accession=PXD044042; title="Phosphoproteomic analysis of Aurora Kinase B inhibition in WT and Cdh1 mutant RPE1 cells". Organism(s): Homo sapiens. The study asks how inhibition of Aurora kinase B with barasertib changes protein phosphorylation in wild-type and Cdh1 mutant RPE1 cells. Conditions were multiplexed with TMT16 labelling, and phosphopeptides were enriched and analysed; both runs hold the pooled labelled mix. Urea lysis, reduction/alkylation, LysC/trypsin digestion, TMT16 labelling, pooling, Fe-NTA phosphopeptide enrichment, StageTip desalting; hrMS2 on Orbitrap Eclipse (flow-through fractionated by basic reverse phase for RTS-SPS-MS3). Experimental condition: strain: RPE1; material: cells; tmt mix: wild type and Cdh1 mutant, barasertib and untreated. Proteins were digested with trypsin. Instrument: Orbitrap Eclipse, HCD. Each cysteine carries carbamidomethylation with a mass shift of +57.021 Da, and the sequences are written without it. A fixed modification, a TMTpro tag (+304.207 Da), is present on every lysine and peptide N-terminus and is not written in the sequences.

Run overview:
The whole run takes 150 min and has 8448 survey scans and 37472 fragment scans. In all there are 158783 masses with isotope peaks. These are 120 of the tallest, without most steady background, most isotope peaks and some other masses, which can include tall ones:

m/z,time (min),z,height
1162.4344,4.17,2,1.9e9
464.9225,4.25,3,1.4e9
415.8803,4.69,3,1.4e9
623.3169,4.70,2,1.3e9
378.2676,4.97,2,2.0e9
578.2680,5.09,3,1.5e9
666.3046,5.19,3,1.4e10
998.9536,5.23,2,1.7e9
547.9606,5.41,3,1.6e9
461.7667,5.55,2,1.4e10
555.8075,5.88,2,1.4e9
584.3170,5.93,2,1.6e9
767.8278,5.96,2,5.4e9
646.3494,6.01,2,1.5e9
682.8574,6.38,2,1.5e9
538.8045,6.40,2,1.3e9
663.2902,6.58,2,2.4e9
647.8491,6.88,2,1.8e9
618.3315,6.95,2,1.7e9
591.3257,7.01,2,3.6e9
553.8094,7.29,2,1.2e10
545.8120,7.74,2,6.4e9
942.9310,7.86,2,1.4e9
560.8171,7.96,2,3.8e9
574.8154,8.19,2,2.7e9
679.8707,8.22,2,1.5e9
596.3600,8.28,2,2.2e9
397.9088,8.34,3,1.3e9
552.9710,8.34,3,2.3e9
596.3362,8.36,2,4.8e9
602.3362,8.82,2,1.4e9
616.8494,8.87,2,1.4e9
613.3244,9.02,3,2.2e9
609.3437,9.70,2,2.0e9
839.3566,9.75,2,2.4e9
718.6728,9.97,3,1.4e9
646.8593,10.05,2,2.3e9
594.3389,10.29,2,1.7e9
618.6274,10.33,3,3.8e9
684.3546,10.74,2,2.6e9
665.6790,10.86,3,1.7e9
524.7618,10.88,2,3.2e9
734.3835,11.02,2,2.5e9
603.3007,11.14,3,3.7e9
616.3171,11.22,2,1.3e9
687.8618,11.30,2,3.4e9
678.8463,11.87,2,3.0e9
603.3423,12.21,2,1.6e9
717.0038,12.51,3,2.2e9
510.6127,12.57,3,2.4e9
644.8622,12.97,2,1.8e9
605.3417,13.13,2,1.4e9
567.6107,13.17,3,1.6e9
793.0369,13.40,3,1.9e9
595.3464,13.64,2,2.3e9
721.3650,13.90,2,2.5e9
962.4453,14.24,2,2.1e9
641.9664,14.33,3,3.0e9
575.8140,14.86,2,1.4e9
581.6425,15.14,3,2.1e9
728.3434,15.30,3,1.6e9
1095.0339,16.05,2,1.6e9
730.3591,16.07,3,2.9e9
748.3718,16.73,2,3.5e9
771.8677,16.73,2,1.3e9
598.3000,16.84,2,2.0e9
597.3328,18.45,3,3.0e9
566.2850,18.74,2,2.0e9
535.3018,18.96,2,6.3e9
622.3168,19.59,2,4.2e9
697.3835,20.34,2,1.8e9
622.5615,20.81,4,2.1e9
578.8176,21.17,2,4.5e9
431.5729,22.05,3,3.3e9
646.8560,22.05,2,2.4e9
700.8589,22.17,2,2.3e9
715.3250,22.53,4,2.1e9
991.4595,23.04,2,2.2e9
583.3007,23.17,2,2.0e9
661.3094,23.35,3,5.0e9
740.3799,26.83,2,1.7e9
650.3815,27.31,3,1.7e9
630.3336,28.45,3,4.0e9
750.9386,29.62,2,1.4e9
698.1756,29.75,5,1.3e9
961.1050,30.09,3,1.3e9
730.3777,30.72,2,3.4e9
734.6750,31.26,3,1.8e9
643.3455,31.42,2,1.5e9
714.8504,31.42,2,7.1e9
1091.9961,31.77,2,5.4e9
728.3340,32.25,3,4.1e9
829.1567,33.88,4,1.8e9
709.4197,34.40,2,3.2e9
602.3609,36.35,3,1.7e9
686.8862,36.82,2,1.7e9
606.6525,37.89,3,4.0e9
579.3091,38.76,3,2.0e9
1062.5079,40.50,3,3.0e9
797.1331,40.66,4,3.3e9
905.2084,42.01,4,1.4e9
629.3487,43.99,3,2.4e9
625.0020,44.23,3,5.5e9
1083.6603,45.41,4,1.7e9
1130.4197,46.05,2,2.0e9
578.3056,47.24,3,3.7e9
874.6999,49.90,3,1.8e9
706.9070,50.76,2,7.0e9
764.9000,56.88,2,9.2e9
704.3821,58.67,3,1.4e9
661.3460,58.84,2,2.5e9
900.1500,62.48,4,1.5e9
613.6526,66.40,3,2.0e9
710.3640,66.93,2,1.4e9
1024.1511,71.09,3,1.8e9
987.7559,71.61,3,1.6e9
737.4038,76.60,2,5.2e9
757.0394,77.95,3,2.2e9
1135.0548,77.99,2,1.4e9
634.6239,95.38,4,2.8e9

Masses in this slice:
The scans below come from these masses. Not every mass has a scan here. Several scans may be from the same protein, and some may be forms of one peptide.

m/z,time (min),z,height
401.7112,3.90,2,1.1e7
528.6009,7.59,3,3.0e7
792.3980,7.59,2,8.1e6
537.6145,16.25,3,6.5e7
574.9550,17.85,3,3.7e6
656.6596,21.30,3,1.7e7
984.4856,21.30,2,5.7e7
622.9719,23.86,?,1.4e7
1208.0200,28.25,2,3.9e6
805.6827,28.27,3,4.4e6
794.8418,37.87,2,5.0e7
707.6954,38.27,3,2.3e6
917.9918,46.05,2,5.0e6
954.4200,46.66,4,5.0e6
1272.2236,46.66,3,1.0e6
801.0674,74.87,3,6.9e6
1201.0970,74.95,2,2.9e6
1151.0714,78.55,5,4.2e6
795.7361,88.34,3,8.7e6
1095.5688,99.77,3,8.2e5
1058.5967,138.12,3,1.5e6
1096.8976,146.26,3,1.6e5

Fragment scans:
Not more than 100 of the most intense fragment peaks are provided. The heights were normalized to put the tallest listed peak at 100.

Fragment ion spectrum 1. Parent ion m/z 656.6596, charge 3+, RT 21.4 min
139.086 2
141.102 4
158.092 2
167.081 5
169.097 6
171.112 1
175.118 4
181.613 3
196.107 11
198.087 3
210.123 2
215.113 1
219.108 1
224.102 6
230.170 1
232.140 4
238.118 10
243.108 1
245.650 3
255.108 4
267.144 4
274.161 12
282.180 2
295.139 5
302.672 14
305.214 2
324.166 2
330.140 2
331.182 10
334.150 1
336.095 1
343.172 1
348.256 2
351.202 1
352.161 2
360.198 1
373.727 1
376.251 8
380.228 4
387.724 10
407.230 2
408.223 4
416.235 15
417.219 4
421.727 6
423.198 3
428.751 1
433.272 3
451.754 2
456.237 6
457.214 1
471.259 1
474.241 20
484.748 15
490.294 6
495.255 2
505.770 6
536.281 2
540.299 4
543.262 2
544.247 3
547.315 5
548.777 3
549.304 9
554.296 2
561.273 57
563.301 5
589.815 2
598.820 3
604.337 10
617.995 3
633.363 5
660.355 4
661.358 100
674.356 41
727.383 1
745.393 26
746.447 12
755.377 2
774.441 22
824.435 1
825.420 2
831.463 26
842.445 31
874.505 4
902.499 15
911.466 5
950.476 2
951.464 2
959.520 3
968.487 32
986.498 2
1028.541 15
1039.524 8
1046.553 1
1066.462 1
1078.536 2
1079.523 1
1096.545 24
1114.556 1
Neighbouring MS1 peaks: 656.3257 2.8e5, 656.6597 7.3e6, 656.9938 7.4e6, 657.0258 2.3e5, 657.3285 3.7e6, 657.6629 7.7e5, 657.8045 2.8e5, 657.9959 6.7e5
Best candidate: AGGGGGLGAGS[Phospho]PALSGGQGR
Conf.: very high, 99%
Also possible: none in contention
Assigned peaks: 141.102 int PA-CO, 158.092 y(1)-NH3, 169.097 int PA, 171.112 int GL, 175.118 y(1), 215.113 y(2)-NH3, 232.140 y(2), 243.108 int GGQ, 282.180 int PAL, 305.214 intact tag, 330.140 int SGGQ, 336.095 int S[Phospho]PA, 343.172 y(3)-NH3, 348.256 a(1), 360.198 y(3), 376.251 b(1), 417.219 y(4), 421.727 y(9)²⁺, 433.272 b(2), 456.237 y(10)-H3PO4²⁺, 457.214 y(5)-NH3, 474.241 y(5), 484.748 y(11)-H3PO4²⁺, 490.294 b(3), 543.262 y(6)-H2O, 544.247 y(6)-NH3, 547.315 b(4), 548.777 y(13)-H3PO4²⁺, 561.273 y(6), 604.337 b(5), 633.363 a(6), 661.358 b(6), 674.356 y(7), 727.383 y(8)-H2O, 745.393 y(8), 746.447 a(7), 774.441 b(7), 824.435 y(9)-H2O, 825.420 y(9)-NH3, 831.463 b(8), 842.445 y(9), 874.505 a(9), 902.499 b(9), 911.466 y(10)-H3PO4, 959.520 b(10), 968.487 y(11)-H3PO4, 1028.541 b(11)-H3PO4, 1039.524 y(12)-H3PO4, 1066.462 y(11), 1096.545 y(13)-H3PO4

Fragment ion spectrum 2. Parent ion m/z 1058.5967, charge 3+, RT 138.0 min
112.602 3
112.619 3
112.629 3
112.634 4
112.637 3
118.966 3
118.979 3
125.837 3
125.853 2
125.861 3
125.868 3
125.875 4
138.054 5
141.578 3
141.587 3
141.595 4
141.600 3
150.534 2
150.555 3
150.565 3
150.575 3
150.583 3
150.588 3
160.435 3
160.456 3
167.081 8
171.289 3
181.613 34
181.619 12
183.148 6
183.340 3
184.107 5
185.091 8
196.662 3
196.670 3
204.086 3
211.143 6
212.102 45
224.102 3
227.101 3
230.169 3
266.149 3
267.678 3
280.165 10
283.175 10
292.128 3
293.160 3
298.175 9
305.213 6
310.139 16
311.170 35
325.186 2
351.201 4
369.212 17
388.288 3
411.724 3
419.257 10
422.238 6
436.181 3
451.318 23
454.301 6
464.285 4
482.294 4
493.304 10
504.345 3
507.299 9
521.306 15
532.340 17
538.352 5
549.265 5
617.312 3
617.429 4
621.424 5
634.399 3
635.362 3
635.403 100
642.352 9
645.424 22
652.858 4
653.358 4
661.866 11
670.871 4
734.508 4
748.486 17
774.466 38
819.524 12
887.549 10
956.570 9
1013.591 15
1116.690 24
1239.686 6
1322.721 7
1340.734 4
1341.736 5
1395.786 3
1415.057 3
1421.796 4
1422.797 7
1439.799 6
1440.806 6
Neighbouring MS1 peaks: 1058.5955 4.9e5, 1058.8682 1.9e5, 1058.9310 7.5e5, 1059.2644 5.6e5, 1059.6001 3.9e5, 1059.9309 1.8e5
Best candidate: NLLEIS[Phospho]GPETVPLPNVPSIALPSK
Conf.: very high, 99%
Also possible: none in contention
Assigned peaks: 280.165 int TVP-H2O, 298.175 int TVP, 305.213 intact tag, 311.170 int PNV, 325.186 int LPN, 369.212 int PSIA, 419.257 b(1), 422.238 int PLPN, 451.318 y(1), 482.294 int PSIAL, 504.345 a(2), 521.306 int PLPNV, 532.340 b(2), 538.352 y(2), 617.429 a(3), 635.403 y(3), 645.424 b(3), 748.486 y(4), 774.466 b(4), 819.524 y(5), 887.549 b(5), 956.570 b(6)-H3PO4, 1013.591 b(7)-H3PO4, 1116.690 y(8), 1239.686 b(9)-H3PO4, 1340.734 b(10)-H3PO4, 1341.736 b(10)-H3PO4+i, 1439.799 b(11)-H3PO4, 1440.806 b(11)-H3PO4+i

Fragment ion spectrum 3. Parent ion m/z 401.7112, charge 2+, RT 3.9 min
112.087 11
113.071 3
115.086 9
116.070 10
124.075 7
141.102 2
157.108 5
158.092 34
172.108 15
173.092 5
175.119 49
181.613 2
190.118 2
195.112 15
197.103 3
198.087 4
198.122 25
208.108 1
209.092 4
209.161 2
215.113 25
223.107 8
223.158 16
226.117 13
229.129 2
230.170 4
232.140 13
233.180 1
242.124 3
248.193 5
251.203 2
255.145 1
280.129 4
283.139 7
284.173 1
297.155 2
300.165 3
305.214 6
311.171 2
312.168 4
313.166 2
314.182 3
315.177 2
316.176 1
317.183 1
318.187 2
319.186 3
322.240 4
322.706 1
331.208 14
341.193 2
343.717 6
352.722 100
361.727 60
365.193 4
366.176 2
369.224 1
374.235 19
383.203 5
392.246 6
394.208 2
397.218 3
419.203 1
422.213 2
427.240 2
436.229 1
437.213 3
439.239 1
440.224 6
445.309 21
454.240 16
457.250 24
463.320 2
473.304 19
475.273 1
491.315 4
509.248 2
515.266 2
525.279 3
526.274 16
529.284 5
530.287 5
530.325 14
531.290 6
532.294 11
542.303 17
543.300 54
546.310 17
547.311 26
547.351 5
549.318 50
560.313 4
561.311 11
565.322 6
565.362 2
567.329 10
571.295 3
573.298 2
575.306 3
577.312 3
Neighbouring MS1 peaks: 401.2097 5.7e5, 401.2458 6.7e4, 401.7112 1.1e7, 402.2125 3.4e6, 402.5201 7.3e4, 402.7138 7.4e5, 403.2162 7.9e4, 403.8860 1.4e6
Best candidate: not identified

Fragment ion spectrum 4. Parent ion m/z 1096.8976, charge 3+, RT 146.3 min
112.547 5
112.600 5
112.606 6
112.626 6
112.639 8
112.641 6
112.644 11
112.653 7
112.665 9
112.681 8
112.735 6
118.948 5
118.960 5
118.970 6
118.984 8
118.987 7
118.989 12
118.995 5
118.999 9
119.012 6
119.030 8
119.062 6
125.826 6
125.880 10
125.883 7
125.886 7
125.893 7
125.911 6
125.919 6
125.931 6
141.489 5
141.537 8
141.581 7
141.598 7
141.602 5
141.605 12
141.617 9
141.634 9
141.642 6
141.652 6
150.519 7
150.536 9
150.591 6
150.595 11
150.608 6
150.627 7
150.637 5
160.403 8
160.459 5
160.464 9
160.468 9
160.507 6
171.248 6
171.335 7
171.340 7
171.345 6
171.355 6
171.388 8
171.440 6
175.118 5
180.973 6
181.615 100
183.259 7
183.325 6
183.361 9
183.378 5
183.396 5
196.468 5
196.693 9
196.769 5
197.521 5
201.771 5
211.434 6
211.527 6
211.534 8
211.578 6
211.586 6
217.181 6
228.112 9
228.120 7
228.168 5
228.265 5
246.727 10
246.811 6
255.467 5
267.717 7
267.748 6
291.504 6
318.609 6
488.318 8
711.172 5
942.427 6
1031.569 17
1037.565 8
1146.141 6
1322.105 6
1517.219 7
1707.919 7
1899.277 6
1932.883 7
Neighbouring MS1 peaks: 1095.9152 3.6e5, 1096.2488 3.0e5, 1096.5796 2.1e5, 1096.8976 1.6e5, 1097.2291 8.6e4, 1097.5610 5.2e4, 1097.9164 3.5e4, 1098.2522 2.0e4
Best candidate: unassigned

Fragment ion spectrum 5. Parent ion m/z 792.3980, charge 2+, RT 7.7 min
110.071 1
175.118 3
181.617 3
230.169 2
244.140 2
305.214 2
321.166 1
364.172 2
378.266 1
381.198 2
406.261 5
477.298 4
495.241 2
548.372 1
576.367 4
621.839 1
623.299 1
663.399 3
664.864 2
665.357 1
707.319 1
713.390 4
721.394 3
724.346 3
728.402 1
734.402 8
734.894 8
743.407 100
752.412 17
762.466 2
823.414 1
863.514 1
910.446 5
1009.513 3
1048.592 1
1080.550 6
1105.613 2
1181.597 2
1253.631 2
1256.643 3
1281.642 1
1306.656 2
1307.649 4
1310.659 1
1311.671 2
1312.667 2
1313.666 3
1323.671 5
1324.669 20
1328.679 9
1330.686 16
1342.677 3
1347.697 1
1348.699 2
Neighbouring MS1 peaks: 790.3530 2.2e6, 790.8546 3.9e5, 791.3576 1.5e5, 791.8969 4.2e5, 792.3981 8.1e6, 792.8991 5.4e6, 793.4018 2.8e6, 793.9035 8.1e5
Best candidate: TAVSVTQGGHS[Phospho]R
Conf.: very high, 99%
Also possible: none in contention
Assigned peaks: 110.071 immonium H, 175.118 y(1), 244.140 y(2)-H3PO4, 305.214 intact tag, 378.266 a(1), 381.198 y(3)-H3PO4, 406.261 b(1), 477.298 b(2), 495.241 y(5)-H3PO4, 548.372 a(3), 576.367 b(3), 621.839 b(10)²⁺, 623.299 y(6)-H3PO4, 663.399 b(4), 724.346 y(7)-H3PO4, 743.407 prec-H3PO4²⁺, 762.466 b(5), 823.414 y(8)-H3PO4, 863.514 b(6), 910.446 y(9)-H3PO4, 1009.513 y(10)-H3PO4, 1048.592 b(8), 1080.550 y(11)-H3PO4, 1105.613 b(9)

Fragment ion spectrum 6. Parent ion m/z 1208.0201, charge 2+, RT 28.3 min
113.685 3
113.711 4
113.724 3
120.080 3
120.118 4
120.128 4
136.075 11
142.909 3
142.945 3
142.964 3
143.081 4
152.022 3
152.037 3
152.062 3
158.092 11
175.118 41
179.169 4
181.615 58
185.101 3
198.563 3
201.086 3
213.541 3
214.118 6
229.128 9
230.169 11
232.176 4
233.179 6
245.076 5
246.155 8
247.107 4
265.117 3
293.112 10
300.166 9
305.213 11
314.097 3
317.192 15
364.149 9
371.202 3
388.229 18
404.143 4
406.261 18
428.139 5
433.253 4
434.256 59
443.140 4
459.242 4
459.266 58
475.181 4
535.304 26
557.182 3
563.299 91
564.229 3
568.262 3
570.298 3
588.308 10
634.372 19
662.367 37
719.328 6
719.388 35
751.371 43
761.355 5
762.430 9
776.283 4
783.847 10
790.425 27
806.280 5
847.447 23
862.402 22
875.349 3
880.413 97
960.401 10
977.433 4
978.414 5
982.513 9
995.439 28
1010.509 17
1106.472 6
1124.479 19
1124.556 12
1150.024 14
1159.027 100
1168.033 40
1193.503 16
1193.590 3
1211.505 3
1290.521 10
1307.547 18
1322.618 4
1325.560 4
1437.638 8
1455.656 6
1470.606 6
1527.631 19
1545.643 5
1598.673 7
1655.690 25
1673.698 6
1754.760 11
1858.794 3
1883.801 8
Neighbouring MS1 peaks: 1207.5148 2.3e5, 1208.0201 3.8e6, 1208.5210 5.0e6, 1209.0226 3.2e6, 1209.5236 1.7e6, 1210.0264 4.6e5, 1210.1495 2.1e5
Best candidate: EEVGAGYNS[Phospho]EDEYEAAAAR
Conf.: very high, 99%
Also possible: none in contention
Assigned peaks: 136.075 immonium Y, 143.081 int AA, 158.092 y(1)-NH3, 175.118 y(1), 201.086 int EA, 214.118 int AAA, 229.128 y(2)-NH3, 245.076 int ED, 246.155 y(2), 265.117 int EY-CO, 293.112 int EY, 300.166 y(3)-NH3, 305.213 intact tag, 317.192 y(3), 364.149 int YEA, 371.202 y(4)-NH3, 388.229 y(4), 406.261 a(1), 434.256 b(1), 459.266 y(5), 535.304 a(2), 563.299 b(2), 570.298 y(6)-H2O, 588.308 y(6), 634.372 a(3), 662.367 b(3), 719.388 b(4), 751.371 y(7), 762.430 a(5), 776.283 y(13)-NH3²⁺, 790.425 b(5), 847.447 b(6), 862.402 y(8)-H2O, 880.413 y(8), 977.433 y(9)-H2O, 978.414 y(9)-NH3, 982.513 a(7), 995.439 y(9), 1010.509 b(7), 1106.472 y(10)-H2O, 1124.479 y(10), 1124.556 b(8), 1159.027 prec-H3PO4²⁺, 1193.503 y(11)-H3PO4, 1307.547 y(12)-H3PO4, 1322.618 b(10)-H3PO4, 1437.638 b(11)-H3PO4, 1470.606 y(13)-H3PO4, 1527.631 y(14)-H3PO4, 1598.673 y(15)-H3PO4, 1655.690 y(16)-H3PO4, 1754.760 y(17)-H3PO4, 1858.794 b(14)-H3PO4, 1883.801 y(18)-H3PO4

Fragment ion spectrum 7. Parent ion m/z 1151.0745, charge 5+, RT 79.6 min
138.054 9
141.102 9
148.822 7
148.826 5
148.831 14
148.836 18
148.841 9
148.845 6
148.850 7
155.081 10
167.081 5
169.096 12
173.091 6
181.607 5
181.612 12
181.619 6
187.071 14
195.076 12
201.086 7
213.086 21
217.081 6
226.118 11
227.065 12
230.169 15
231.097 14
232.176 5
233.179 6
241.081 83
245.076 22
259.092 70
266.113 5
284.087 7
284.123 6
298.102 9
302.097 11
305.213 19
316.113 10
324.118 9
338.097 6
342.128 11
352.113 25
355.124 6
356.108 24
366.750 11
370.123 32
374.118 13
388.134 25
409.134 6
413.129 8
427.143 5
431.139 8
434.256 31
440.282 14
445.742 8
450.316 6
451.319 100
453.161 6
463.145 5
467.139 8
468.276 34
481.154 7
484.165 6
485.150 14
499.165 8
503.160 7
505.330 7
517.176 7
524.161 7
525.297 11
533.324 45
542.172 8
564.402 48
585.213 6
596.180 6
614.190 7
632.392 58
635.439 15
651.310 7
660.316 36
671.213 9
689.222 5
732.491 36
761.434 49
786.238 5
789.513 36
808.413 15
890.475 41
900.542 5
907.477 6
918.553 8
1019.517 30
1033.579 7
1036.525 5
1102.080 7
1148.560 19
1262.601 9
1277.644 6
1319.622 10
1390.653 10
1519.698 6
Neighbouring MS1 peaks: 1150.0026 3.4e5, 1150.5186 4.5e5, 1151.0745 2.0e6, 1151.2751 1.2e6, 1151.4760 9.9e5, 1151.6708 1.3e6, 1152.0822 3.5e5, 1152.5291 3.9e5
Best candidate: not identified

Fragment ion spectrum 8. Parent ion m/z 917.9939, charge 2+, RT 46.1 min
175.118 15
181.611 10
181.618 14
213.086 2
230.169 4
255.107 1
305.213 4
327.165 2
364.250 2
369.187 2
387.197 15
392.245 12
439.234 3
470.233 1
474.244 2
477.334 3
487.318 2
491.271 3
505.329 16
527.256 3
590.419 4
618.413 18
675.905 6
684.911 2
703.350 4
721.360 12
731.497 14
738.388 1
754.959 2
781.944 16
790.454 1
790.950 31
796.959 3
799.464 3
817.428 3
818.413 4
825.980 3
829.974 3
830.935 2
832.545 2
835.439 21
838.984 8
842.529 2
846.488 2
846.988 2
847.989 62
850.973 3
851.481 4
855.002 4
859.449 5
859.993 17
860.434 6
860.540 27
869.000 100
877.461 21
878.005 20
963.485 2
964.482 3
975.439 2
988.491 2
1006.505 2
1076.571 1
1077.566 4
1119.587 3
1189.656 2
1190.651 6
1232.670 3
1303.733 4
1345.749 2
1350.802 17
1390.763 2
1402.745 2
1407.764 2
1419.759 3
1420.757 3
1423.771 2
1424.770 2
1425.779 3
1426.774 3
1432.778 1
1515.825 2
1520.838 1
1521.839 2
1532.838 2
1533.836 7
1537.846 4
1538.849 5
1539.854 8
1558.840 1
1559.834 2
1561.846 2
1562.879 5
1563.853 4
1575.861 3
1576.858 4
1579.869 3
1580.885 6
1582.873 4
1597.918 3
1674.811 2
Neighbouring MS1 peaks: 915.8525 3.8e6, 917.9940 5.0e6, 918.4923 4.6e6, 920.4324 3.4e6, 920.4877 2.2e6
Best candidate: SLLLEPPRGT[Phospho]PDR
Conf.: very high, 99%
Also possible: none in contention
Assigned peaks: 175.118 y(1), 213.086 int PD, 305.213 intact tag, 364.250 a(1), 369.187 y(3)-H2O, 387.197 y(3), 392.245 b(1), 439.234 y(8)-H3PO4²⁺, 470.233 y(4)-H3PO4, 477.334 a(2), 487.318 b(2)-H2O, 505.329 b(2), 527.256 y(5)-H3PO4, 590.419 a(3), 618.413 b(3), 675.905 b(10)-H3PO4²⁺, 731.497 b(4), 781.944 b(12)-H3PO4²⁺, 830.935 b(12)²⁺, 832.545 a(5), 842.529 b(5)-H2O, 860.540 b(5), 869.000 prec-H3PO4²⁺, 877.461 y(8)-H3PO4, 975.439 y(8), 1006.505 y(9)-H3PO4, 1119.587 y(10)-H3PO4, 1232.670 y(11)-H3PO4, 1345.749 y(12)-H3PO4, 1350.802 b(10)-H3PO4, 1562.879 b(12)-H3PO4

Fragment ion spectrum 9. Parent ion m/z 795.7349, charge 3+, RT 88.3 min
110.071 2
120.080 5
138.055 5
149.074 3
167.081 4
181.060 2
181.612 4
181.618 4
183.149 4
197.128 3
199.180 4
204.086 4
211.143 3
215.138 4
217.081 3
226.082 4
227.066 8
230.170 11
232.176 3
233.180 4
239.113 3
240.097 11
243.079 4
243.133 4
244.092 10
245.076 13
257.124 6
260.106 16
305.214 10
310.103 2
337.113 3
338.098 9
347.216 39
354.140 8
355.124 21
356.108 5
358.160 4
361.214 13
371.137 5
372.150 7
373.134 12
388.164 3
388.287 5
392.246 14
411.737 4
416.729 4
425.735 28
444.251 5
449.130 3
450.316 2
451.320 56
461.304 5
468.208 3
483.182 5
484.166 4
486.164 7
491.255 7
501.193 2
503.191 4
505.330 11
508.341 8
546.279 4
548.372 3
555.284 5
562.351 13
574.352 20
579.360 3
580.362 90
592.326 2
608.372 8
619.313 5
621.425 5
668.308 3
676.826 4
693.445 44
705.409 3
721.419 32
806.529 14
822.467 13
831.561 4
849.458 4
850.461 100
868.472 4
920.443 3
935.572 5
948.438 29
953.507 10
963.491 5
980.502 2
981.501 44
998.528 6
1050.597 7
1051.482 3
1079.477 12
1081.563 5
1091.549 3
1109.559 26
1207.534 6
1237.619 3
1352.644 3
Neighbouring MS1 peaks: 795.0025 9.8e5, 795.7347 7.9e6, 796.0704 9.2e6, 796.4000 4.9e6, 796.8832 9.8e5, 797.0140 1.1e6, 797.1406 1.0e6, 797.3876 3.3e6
Best candidate: SLS[Phospho]FEMQQDELIEK
Conf.: very high, 99%
Also possible: none in contention
Assigned peaks: 120.080 immonium F, 215.138 int EL-CO, 217.081 int DE-CO, 227.066 int DE-H2O, 243.133 int EL, 244.092 int QD, 245.076 int DE, 257.124 int QQ, 260.106 int MQ, 305.214 intact tag, 355.124 int QDE-H2O, 358.160 int DEL, 372.150 int QQD, 373.134 int QDE, 388.164 int MQQ, 392.246 b(1), 451.320 y(1), 501.193 int QQDE, 503.191 int MQQD, 505.330 b(2), 562.351 y(2)-H2O, 574.352 b(3)-H3PO4, 580.362 y(2), 693.445 y(3), 721.419 b(4)-H3PO4, 806.529 y(4), 850.461 b(5)-H3PO4, 920.443 a(5), 935.572 y(5), 948.438 b(5), 981.501 b(6)-H3PO4, 1050.597 y(6), 1051.482 a(6), 1079.477 b(6), 1109.559 b(7)-H3PO4, 1207.534 b(7), 1237.619 b(8)-H3PO4, 1352.644 b(9)-H3PO4

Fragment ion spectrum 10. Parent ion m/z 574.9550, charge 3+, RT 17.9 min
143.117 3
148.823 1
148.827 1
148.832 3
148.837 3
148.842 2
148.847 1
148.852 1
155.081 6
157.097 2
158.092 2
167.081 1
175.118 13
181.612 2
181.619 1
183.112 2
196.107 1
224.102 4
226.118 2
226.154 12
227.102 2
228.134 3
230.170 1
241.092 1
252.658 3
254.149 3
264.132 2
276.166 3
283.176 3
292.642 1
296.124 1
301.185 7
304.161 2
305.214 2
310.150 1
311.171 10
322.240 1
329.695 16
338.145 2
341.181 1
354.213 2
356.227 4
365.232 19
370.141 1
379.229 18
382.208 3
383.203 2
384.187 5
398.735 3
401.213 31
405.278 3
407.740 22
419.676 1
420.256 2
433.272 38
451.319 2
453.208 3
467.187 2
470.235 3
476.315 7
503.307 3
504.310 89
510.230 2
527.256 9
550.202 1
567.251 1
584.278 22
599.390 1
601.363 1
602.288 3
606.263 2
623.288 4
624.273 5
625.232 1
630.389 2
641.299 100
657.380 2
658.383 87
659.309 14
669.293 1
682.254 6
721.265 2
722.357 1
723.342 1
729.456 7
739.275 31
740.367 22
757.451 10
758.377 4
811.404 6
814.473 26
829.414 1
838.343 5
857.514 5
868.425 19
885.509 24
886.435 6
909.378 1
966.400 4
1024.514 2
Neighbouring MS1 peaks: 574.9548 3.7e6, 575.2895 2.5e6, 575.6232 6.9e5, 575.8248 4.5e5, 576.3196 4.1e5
Best candidate: QAPGVGAVGGGS[Phospho]PER
Conf.: very high, 99%
Also possible: none in contention
Assigned peaks: 155.081 int PG, 157.097 int GV, 158.092 y(1)-NH3, 175.118 y(1), 226.118 int APG, 227.102 int PE, 228.134 int VGA, 254.149 int PGV, 264.132 y(5)-H3PO4²⁺, 292.642 y(6)-H3PO4²⁺, 304.161 y(2), 305.214 intact tag, 311.171 int PGVG, 370.141 y(7)²⁺, 382.208 int PGVGA, 383.203 y(3)-H2O, 384.187 y(3)-NH3, 401.213 y(3), 405.278 a(1), 419.676 y(8)²⁺, 433.272 b(1), 470.235 y(4)-H3PO4, 476.315 a(2), 504.310 b(2), 527.256 y(5)-H3PO4, 550.202 y(4)-H2O, 584.278 y(6)-H3PO4, 601.363 b(3), 625.232 y(5), 630.389 a(4), 641.299 y(7)-H3PO4, 658.383 b(4), 682.254 y(6), 721.265 y(7)-H2O, 729.456 a(5), 739.275 y(7), 740.367 y(8)-H3PO4, 757.451 b(5), 811.404 y(9)-H3PO4, 814.473 b(6), 838.343 y(8), 857.514 a(7), 868.425 y(10)-H3PO4, 885.509 b(7), 909.378 y(9), 966.400 y(10), 1024.514 y(12)-H3PO4

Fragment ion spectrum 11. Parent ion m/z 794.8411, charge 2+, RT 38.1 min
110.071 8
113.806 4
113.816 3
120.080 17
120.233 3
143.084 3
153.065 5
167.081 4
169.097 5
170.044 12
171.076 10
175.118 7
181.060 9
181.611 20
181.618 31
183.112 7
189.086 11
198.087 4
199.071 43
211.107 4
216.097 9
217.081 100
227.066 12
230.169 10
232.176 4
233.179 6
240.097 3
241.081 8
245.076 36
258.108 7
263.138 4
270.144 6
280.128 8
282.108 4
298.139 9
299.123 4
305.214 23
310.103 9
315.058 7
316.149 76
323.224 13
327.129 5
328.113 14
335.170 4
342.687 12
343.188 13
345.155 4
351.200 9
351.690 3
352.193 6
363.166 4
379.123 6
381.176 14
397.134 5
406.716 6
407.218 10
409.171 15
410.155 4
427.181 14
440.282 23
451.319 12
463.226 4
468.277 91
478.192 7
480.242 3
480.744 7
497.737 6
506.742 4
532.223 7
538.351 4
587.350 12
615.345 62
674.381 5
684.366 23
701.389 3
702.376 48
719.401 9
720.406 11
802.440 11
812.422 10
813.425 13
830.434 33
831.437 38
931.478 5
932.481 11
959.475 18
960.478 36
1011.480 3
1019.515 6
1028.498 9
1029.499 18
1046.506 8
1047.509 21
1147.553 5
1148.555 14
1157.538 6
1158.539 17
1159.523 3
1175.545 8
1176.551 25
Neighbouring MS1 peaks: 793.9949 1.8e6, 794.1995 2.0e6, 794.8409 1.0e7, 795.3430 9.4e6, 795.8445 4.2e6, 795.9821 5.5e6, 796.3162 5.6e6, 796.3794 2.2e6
Best candidate: YFSQESEVS[Phospho]E
Conf.: very high, 99%
Also possible: none in contention
Assigned peaks: 120.080 immonium F, 198.087 int SQ-H2O, 216.097 int SQ, 217.081 y(2)-H3PO4, 240.097 int QE-H2O, 258.108 int QE, 305.214 intact tag, 315.058 y(2), 316.149 y(3)-H3PO4, 345.155 int FSQ-H2O, 363.166 int FSQ, 440.282 a(1), 468.277 b(1), 532.223 y(5)-H3PO4, 587.350 a(2), 615.345 b(2), 674.381 a(3), 684.366 b(3)-H2O, 702.376 b(3), 802.440 a(4), 812.422 b(4)-H2O, 830.434 b(4), 931.478 a(5), 959.475 b(5), 1028.498 b(6)-H2O, 1046.506 b(6), 1147.553 a(7), 1157.538 b(7)-H2O, 1175.545 b(7)

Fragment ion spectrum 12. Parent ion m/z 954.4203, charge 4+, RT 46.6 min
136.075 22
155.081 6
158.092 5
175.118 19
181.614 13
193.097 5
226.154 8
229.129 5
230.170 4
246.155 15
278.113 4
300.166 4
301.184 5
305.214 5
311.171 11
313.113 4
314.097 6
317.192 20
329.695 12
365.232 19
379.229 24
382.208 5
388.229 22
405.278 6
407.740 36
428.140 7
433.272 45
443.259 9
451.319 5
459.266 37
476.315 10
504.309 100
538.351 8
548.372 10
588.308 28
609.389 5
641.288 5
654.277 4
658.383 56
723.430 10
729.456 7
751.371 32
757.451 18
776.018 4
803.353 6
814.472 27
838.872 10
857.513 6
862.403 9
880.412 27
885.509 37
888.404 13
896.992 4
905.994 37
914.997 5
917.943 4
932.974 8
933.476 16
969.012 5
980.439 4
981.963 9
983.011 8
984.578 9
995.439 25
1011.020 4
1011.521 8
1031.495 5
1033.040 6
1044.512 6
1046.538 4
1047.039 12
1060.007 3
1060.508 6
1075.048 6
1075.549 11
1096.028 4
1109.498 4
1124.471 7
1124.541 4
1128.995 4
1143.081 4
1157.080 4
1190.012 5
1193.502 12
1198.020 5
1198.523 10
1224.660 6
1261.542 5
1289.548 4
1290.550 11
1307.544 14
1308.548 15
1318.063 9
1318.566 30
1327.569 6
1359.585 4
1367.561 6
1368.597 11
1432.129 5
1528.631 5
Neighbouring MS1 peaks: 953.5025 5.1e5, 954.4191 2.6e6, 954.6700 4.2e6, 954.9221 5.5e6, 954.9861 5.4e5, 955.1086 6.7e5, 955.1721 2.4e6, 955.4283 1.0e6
Compared with scan 6, this peptide measures about 1399.63 Da heavier. Recurring here: that scan's y(2), y(3), y(4), y(5), y(6), y(7), y(8) and y(9).
Best candidate: QAPGVGAVGGGS[Phospho]PEREEVGAGYNS[Phospho]EDEYEAAAAR
Conf.: very high, 99%
Also possible: none in contention
Assigned peaks: 136.075 immonium Y, 155.081 int PG, 158.092 y(1)-NH3, 175.118 y(1), 229.129 y(2)-NH3, 246.155 y(2), 278.113 int YN, 300.166 y(3)-NH3, 305.214 intact tag, 311.171 int PGVG, 317.192 y(3), 382.208 int PGVGA, 388.229 y(4), 405.278 a(1), 433.272 b(1), 459.266 y(5), 476.315 a(2), 504.309 b(2), 588.308 y(6), 641.288 int PEREE, 654.277 y(12)-H3PO4²⁺, 658.383 b(4), 729.456 a(5), 751.371 y(7), 757.451 b(5), 814.472 b(6), 857.513 a(7), 862.403 y(8)-H2O, 880.412 y(8), 885.509 b(7), 932.974 b(17)-H3PO4²⁺, 933.476 b(17)-H3PO4²⁺+i, 981.963 b(17)²⁺, 984.578 b(8), 995.439 y(9), 1011.020 b(19)-H3PO4²⁺, 1011.521 b(19)-H3PO4²⁺+i, 1031.495 b(18)²⁺, 1046.538 b(20)-H3PO4²⁺, 1060.007 b(19)²⁺, 1060.508 b(19)²⁺+i, 1075.048 b(21)-H3PO4²⁺, 1075.549 b(21)-H3PO4²⁺+i, 1193.502 y(11)-H3PO4, 1198.020 y(22)-H3PO4²⁺, 1198.523 y(22)-H3PO4²⁺+i, 1224.660 b(12)-H3PO4, 1307.544 y(12)-H3PO4, 1308.548 y(12)-H3PO4+i

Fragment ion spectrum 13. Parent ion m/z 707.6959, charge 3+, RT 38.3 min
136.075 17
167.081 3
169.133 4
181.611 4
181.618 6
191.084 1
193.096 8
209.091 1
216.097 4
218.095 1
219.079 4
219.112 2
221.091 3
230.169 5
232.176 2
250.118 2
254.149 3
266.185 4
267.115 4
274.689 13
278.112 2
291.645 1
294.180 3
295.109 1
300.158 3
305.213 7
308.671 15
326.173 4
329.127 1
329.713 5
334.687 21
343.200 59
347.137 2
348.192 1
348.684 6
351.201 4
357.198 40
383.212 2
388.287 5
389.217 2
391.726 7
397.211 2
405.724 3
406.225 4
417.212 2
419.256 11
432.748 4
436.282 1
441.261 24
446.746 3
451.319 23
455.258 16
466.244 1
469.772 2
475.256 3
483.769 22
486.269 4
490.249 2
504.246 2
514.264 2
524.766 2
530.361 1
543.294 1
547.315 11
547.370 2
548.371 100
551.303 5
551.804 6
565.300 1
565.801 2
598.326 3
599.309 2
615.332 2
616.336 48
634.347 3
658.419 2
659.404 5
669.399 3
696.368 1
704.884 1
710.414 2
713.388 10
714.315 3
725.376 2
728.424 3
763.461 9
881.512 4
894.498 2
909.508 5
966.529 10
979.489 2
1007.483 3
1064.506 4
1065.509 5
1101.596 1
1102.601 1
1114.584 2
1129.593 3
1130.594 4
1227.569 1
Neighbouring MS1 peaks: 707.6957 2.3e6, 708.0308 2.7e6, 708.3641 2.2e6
Best candidate: NQS[Phospho]PPVGYMSQPK
Conf.: very high, 99%
Also possible: none in contention
Assigned peaks: 136.075 immonium Y, 191.084 int MS-CO, 193.096 int GY-CO, 216.097 int SQ, 219.079 int MS, 221.091 int GY, 254.149 int PVG, 267.115 int YM-CO, 274.689 y(2)²⁺, 294.180 int PPV, 295.109 int YM, 305.213 intact tag, 329.127 int MSQ-H2O, 347.137 int MSQ, 351.201 int PPVG, 417.212 int PVGY, 419.256 b(1), 451.319 y(1), 514.264 int PPVGY, 530.361 y(2)-H2O, 547.315 b(2), 548.371 y(2), 598.326 y(8)-H2O²⁺, 616.336 b(3)-H3PO4, 658.419 y(3)-H2O, 659.404 y(3)-NH3, 713.388 b(4)-H3PO4, 714.315 b(3), 763.461 y(4), 894.498 y(5), 909.508 b(6)-H3PO4, 966.529 b(7)-H3PO4, 979.489 a(6), 1007.483 b(6), 1064.506 b(7), 1065.509 b(7)+i, 1114.584 y(7), 1129.593 b(8)-H3PO4, 1130.594 b(8)-H3PO4+i, 1227.569 b(8)

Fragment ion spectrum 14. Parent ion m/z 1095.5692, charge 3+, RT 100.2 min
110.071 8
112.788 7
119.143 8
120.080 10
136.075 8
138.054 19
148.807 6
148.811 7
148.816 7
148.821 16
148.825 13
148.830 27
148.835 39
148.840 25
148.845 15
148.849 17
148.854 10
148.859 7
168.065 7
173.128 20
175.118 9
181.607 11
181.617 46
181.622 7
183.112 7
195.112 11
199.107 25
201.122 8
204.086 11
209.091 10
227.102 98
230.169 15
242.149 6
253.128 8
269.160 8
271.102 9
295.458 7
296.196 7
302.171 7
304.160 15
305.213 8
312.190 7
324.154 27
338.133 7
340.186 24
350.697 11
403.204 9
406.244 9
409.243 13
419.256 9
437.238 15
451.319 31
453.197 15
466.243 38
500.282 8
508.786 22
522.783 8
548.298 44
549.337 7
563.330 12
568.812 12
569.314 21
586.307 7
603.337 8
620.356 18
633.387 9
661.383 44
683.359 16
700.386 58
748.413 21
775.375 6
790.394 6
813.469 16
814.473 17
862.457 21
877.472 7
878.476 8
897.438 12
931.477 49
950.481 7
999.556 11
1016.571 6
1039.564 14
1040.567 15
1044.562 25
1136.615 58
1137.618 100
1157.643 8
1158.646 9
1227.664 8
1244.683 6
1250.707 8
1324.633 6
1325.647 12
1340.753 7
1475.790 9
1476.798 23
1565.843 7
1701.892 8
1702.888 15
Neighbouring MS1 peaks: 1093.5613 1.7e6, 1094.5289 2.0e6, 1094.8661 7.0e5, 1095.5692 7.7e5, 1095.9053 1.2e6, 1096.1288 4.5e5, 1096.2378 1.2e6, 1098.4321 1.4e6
Best candidate: NELSNS[Phospho]ILSLQPEPEIPPELPPPRPH
Conf.: very high, 99%
Also possible: none in contention
Assigned peaks: 110.071 immonium H, 253.128 y(2), 302.171 y(5)²⁺, 305.213 intact tag, 324.154 int PEP, 340.186 int PEI, 350.697 y(6)²⁺, 419.256 b(1), 437.238 int PEIP, 453.197 int PEPE, 548.298 b(2), 568.812 y(10)²⁺, 586.307 y(5)-NH3, 603.337 y(5), 633.387 a(3), 661.383 b(3), 683.359 y(6)-NH3, 700.386 y(6), 748.413 b(4), 813.469 y(7), 814.473 y(7)+i, 862.457 b(5), 931.477 b(6)-H3PO4, 1039.564 y(9), 1040.567 y(9)+i, 1044.562 b(7)-H3PO4, 1136.615 y(10), 1157.643 b(8)-H3PO4, 1158.646 b(8)-H3PO4+i, 1244.683 b(9)-H3PO4, 1324.633 b(9)-H2O, 1475.790 y(13), 1701.892 y(15), 1702.888 y(15)+i

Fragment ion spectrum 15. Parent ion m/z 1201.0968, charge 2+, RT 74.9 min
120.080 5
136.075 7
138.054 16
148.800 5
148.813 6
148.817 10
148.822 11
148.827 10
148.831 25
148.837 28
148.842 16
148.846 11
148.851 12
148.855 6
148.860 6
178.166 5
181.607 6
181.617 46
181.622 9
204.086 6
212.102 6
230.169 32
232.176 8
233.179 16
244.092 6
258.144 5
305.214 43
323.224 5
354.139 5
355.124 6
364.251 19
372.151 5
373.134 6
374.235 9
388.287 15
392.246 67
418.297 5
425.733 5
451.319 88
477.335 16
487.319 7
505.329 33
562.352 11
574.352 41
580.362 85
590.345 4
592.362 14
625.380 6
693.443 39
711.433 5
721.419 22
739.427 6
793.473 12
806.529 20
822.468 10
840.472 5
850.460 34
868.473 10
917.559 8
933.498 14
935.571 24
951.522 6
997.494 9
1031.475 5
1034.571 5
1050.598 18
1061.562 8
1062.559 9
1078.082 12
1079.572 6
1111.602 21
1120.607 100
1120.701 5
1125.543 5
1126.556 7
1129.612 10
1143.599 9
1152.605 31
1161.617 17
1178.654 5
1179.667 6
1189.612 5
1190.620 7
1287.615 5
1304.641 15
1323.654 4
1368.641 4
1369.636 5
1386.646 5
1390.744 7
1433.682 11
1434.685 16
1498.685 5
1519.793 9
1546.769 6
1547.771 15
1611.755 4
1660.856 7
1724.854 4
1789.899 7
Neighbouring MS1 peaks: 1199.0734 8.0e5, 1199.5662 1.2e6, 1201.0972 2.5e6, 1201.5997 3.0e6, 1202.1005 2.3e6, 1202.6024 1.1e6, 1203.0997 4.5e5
Relative to scan 9, the neutral mass is about 16.00 Da heavier. Recurring here: that scan's b(1), b(2), y(1), y(2), y(3), y(4), y(5) and y(6).
Best candidate: SLS[Phospho]FEM[Oxidation]QQDELIEK
Conf.: very high, 99%
Also possible: none in contention
Assigned peaks: 120.080 immonium F, 305.214 intact tag, 355.124 int QDE-H2O, 364.251 a(1), 372.151 int QQD, 373.134 int QDE, 392.246 b(1), 451.319 y(1), 477.335 a(2), 487.319 b(2)-H2O, 505.329 b(2), 562.352 y(2)-H2O, 574.352 b(3)-H3PO4, 580.362 y(2), 693.443 y(3), 721.419 b(4)-H3PO4, 806.529 y(4), 850.460 b(5)-H3PO4, 917.559 y(5)-H2O, 935.571 y(5), 997.494 b(6)-H3PO4, 1031.475 b(6)-CH4SO, 1050.598 y(6), 1178.654 y(7), 1179.667 y(7)+i, 1368.641 b(9)-H3PO4, 1369.636 b(9)-H3PO4+i

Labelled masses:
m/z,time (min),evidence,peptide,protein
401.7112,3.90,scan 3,unassigned,-
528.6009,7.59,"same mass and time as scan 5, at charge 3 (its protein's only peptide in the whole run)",TAVSVTQGGHS[Phospho]R,PBX2 (rests on one peptide)
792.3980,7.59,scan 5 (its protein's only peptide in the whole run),TAVSVTQGGHS[Phospho]R,PBX2 (rests on one peptide)
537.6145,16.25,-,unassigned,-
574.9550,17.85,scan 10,QAPGVGAVGGGS[Phospho]PER,OTUD5
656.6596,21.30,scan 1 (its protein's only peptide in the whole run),AGGGGGLGAGS[Phospho]PALSGGQGR,RAB12 (rests on one peptide)
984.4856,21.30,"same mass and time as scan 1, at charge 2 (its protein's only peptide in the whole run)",AGGGGGLGAGS[Phospho]PALSGGQGR,RAB12 (rests on one peptide)
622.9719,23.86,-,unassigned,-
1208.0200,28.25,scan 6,EEVGAGYNS[Phospho]EDEYEAAAAR,OTUD5
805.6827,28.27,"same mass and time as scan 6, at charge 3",EEVGAGYNS[Phospho]EDEYEAAAAR,OTUD5
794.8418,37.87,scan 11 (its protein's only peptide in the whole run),YFSQESEVS[Phospho]E,"KRT80 (or a close relative), a contaminant (rests on one peptide)"
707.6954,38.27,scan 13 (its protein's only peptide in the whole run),NQS[Phospho]PPVGYMSQPK,CCSER2 (rests on one peptide)
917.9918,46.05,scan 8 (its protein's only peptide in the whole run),SLLLEPPRGT[Phospho]PDR,KLHL22 (rests on one peptide)
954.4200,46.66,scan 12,QAPGVGAVGGGS[Phospho]PEREEVGAGYNS[Phospho]EDEYEAAAAR,OTUD5
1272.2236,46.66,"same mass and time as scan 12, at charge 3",QAPGVGAVGGGS[Phospho]PEREEVGAGYNS[Phospho]EDEYEAAAAR,OTUD5
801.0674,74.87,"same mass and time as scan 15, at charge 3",SLS[Phospho]FEM[Oxidation]QQDELIEK,IVNS1ABP
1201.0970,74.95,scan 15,SLS[Phospho]FEM[Oxidation]QQDELIEK,IVNS1ABP
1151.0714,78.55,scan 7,unassigned,-
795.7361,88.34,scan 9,SLS[Phospho]FEMQQDELIEK,IVNS1ABP
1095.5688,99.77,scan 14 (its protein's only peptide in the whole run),NELSNS[Phospho]ILSLQPEPEIPPELPPPRPH,RAB12 (rests on one peptide)
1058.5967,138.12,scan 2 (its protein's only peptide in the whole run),NLLEIS[Phospho]GPETVPLPNVPSIALPSK,CHMP4B (rests on one peptide)
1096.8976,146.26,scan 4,unassigned,-

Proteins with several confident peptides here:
- Scans 1 and 14: 2 peptides of Ras-related protein Rab-12 (RAB12, Q6IQ22). These scans cover residues 11-30 and 215-240 of its 244 residues.
- Scans 6, 10 and 12: 3 peptides of OTU domain-containing protein 5 (OTUD5, Q96G74). These scans cover residues 154-187 of its 571 residues.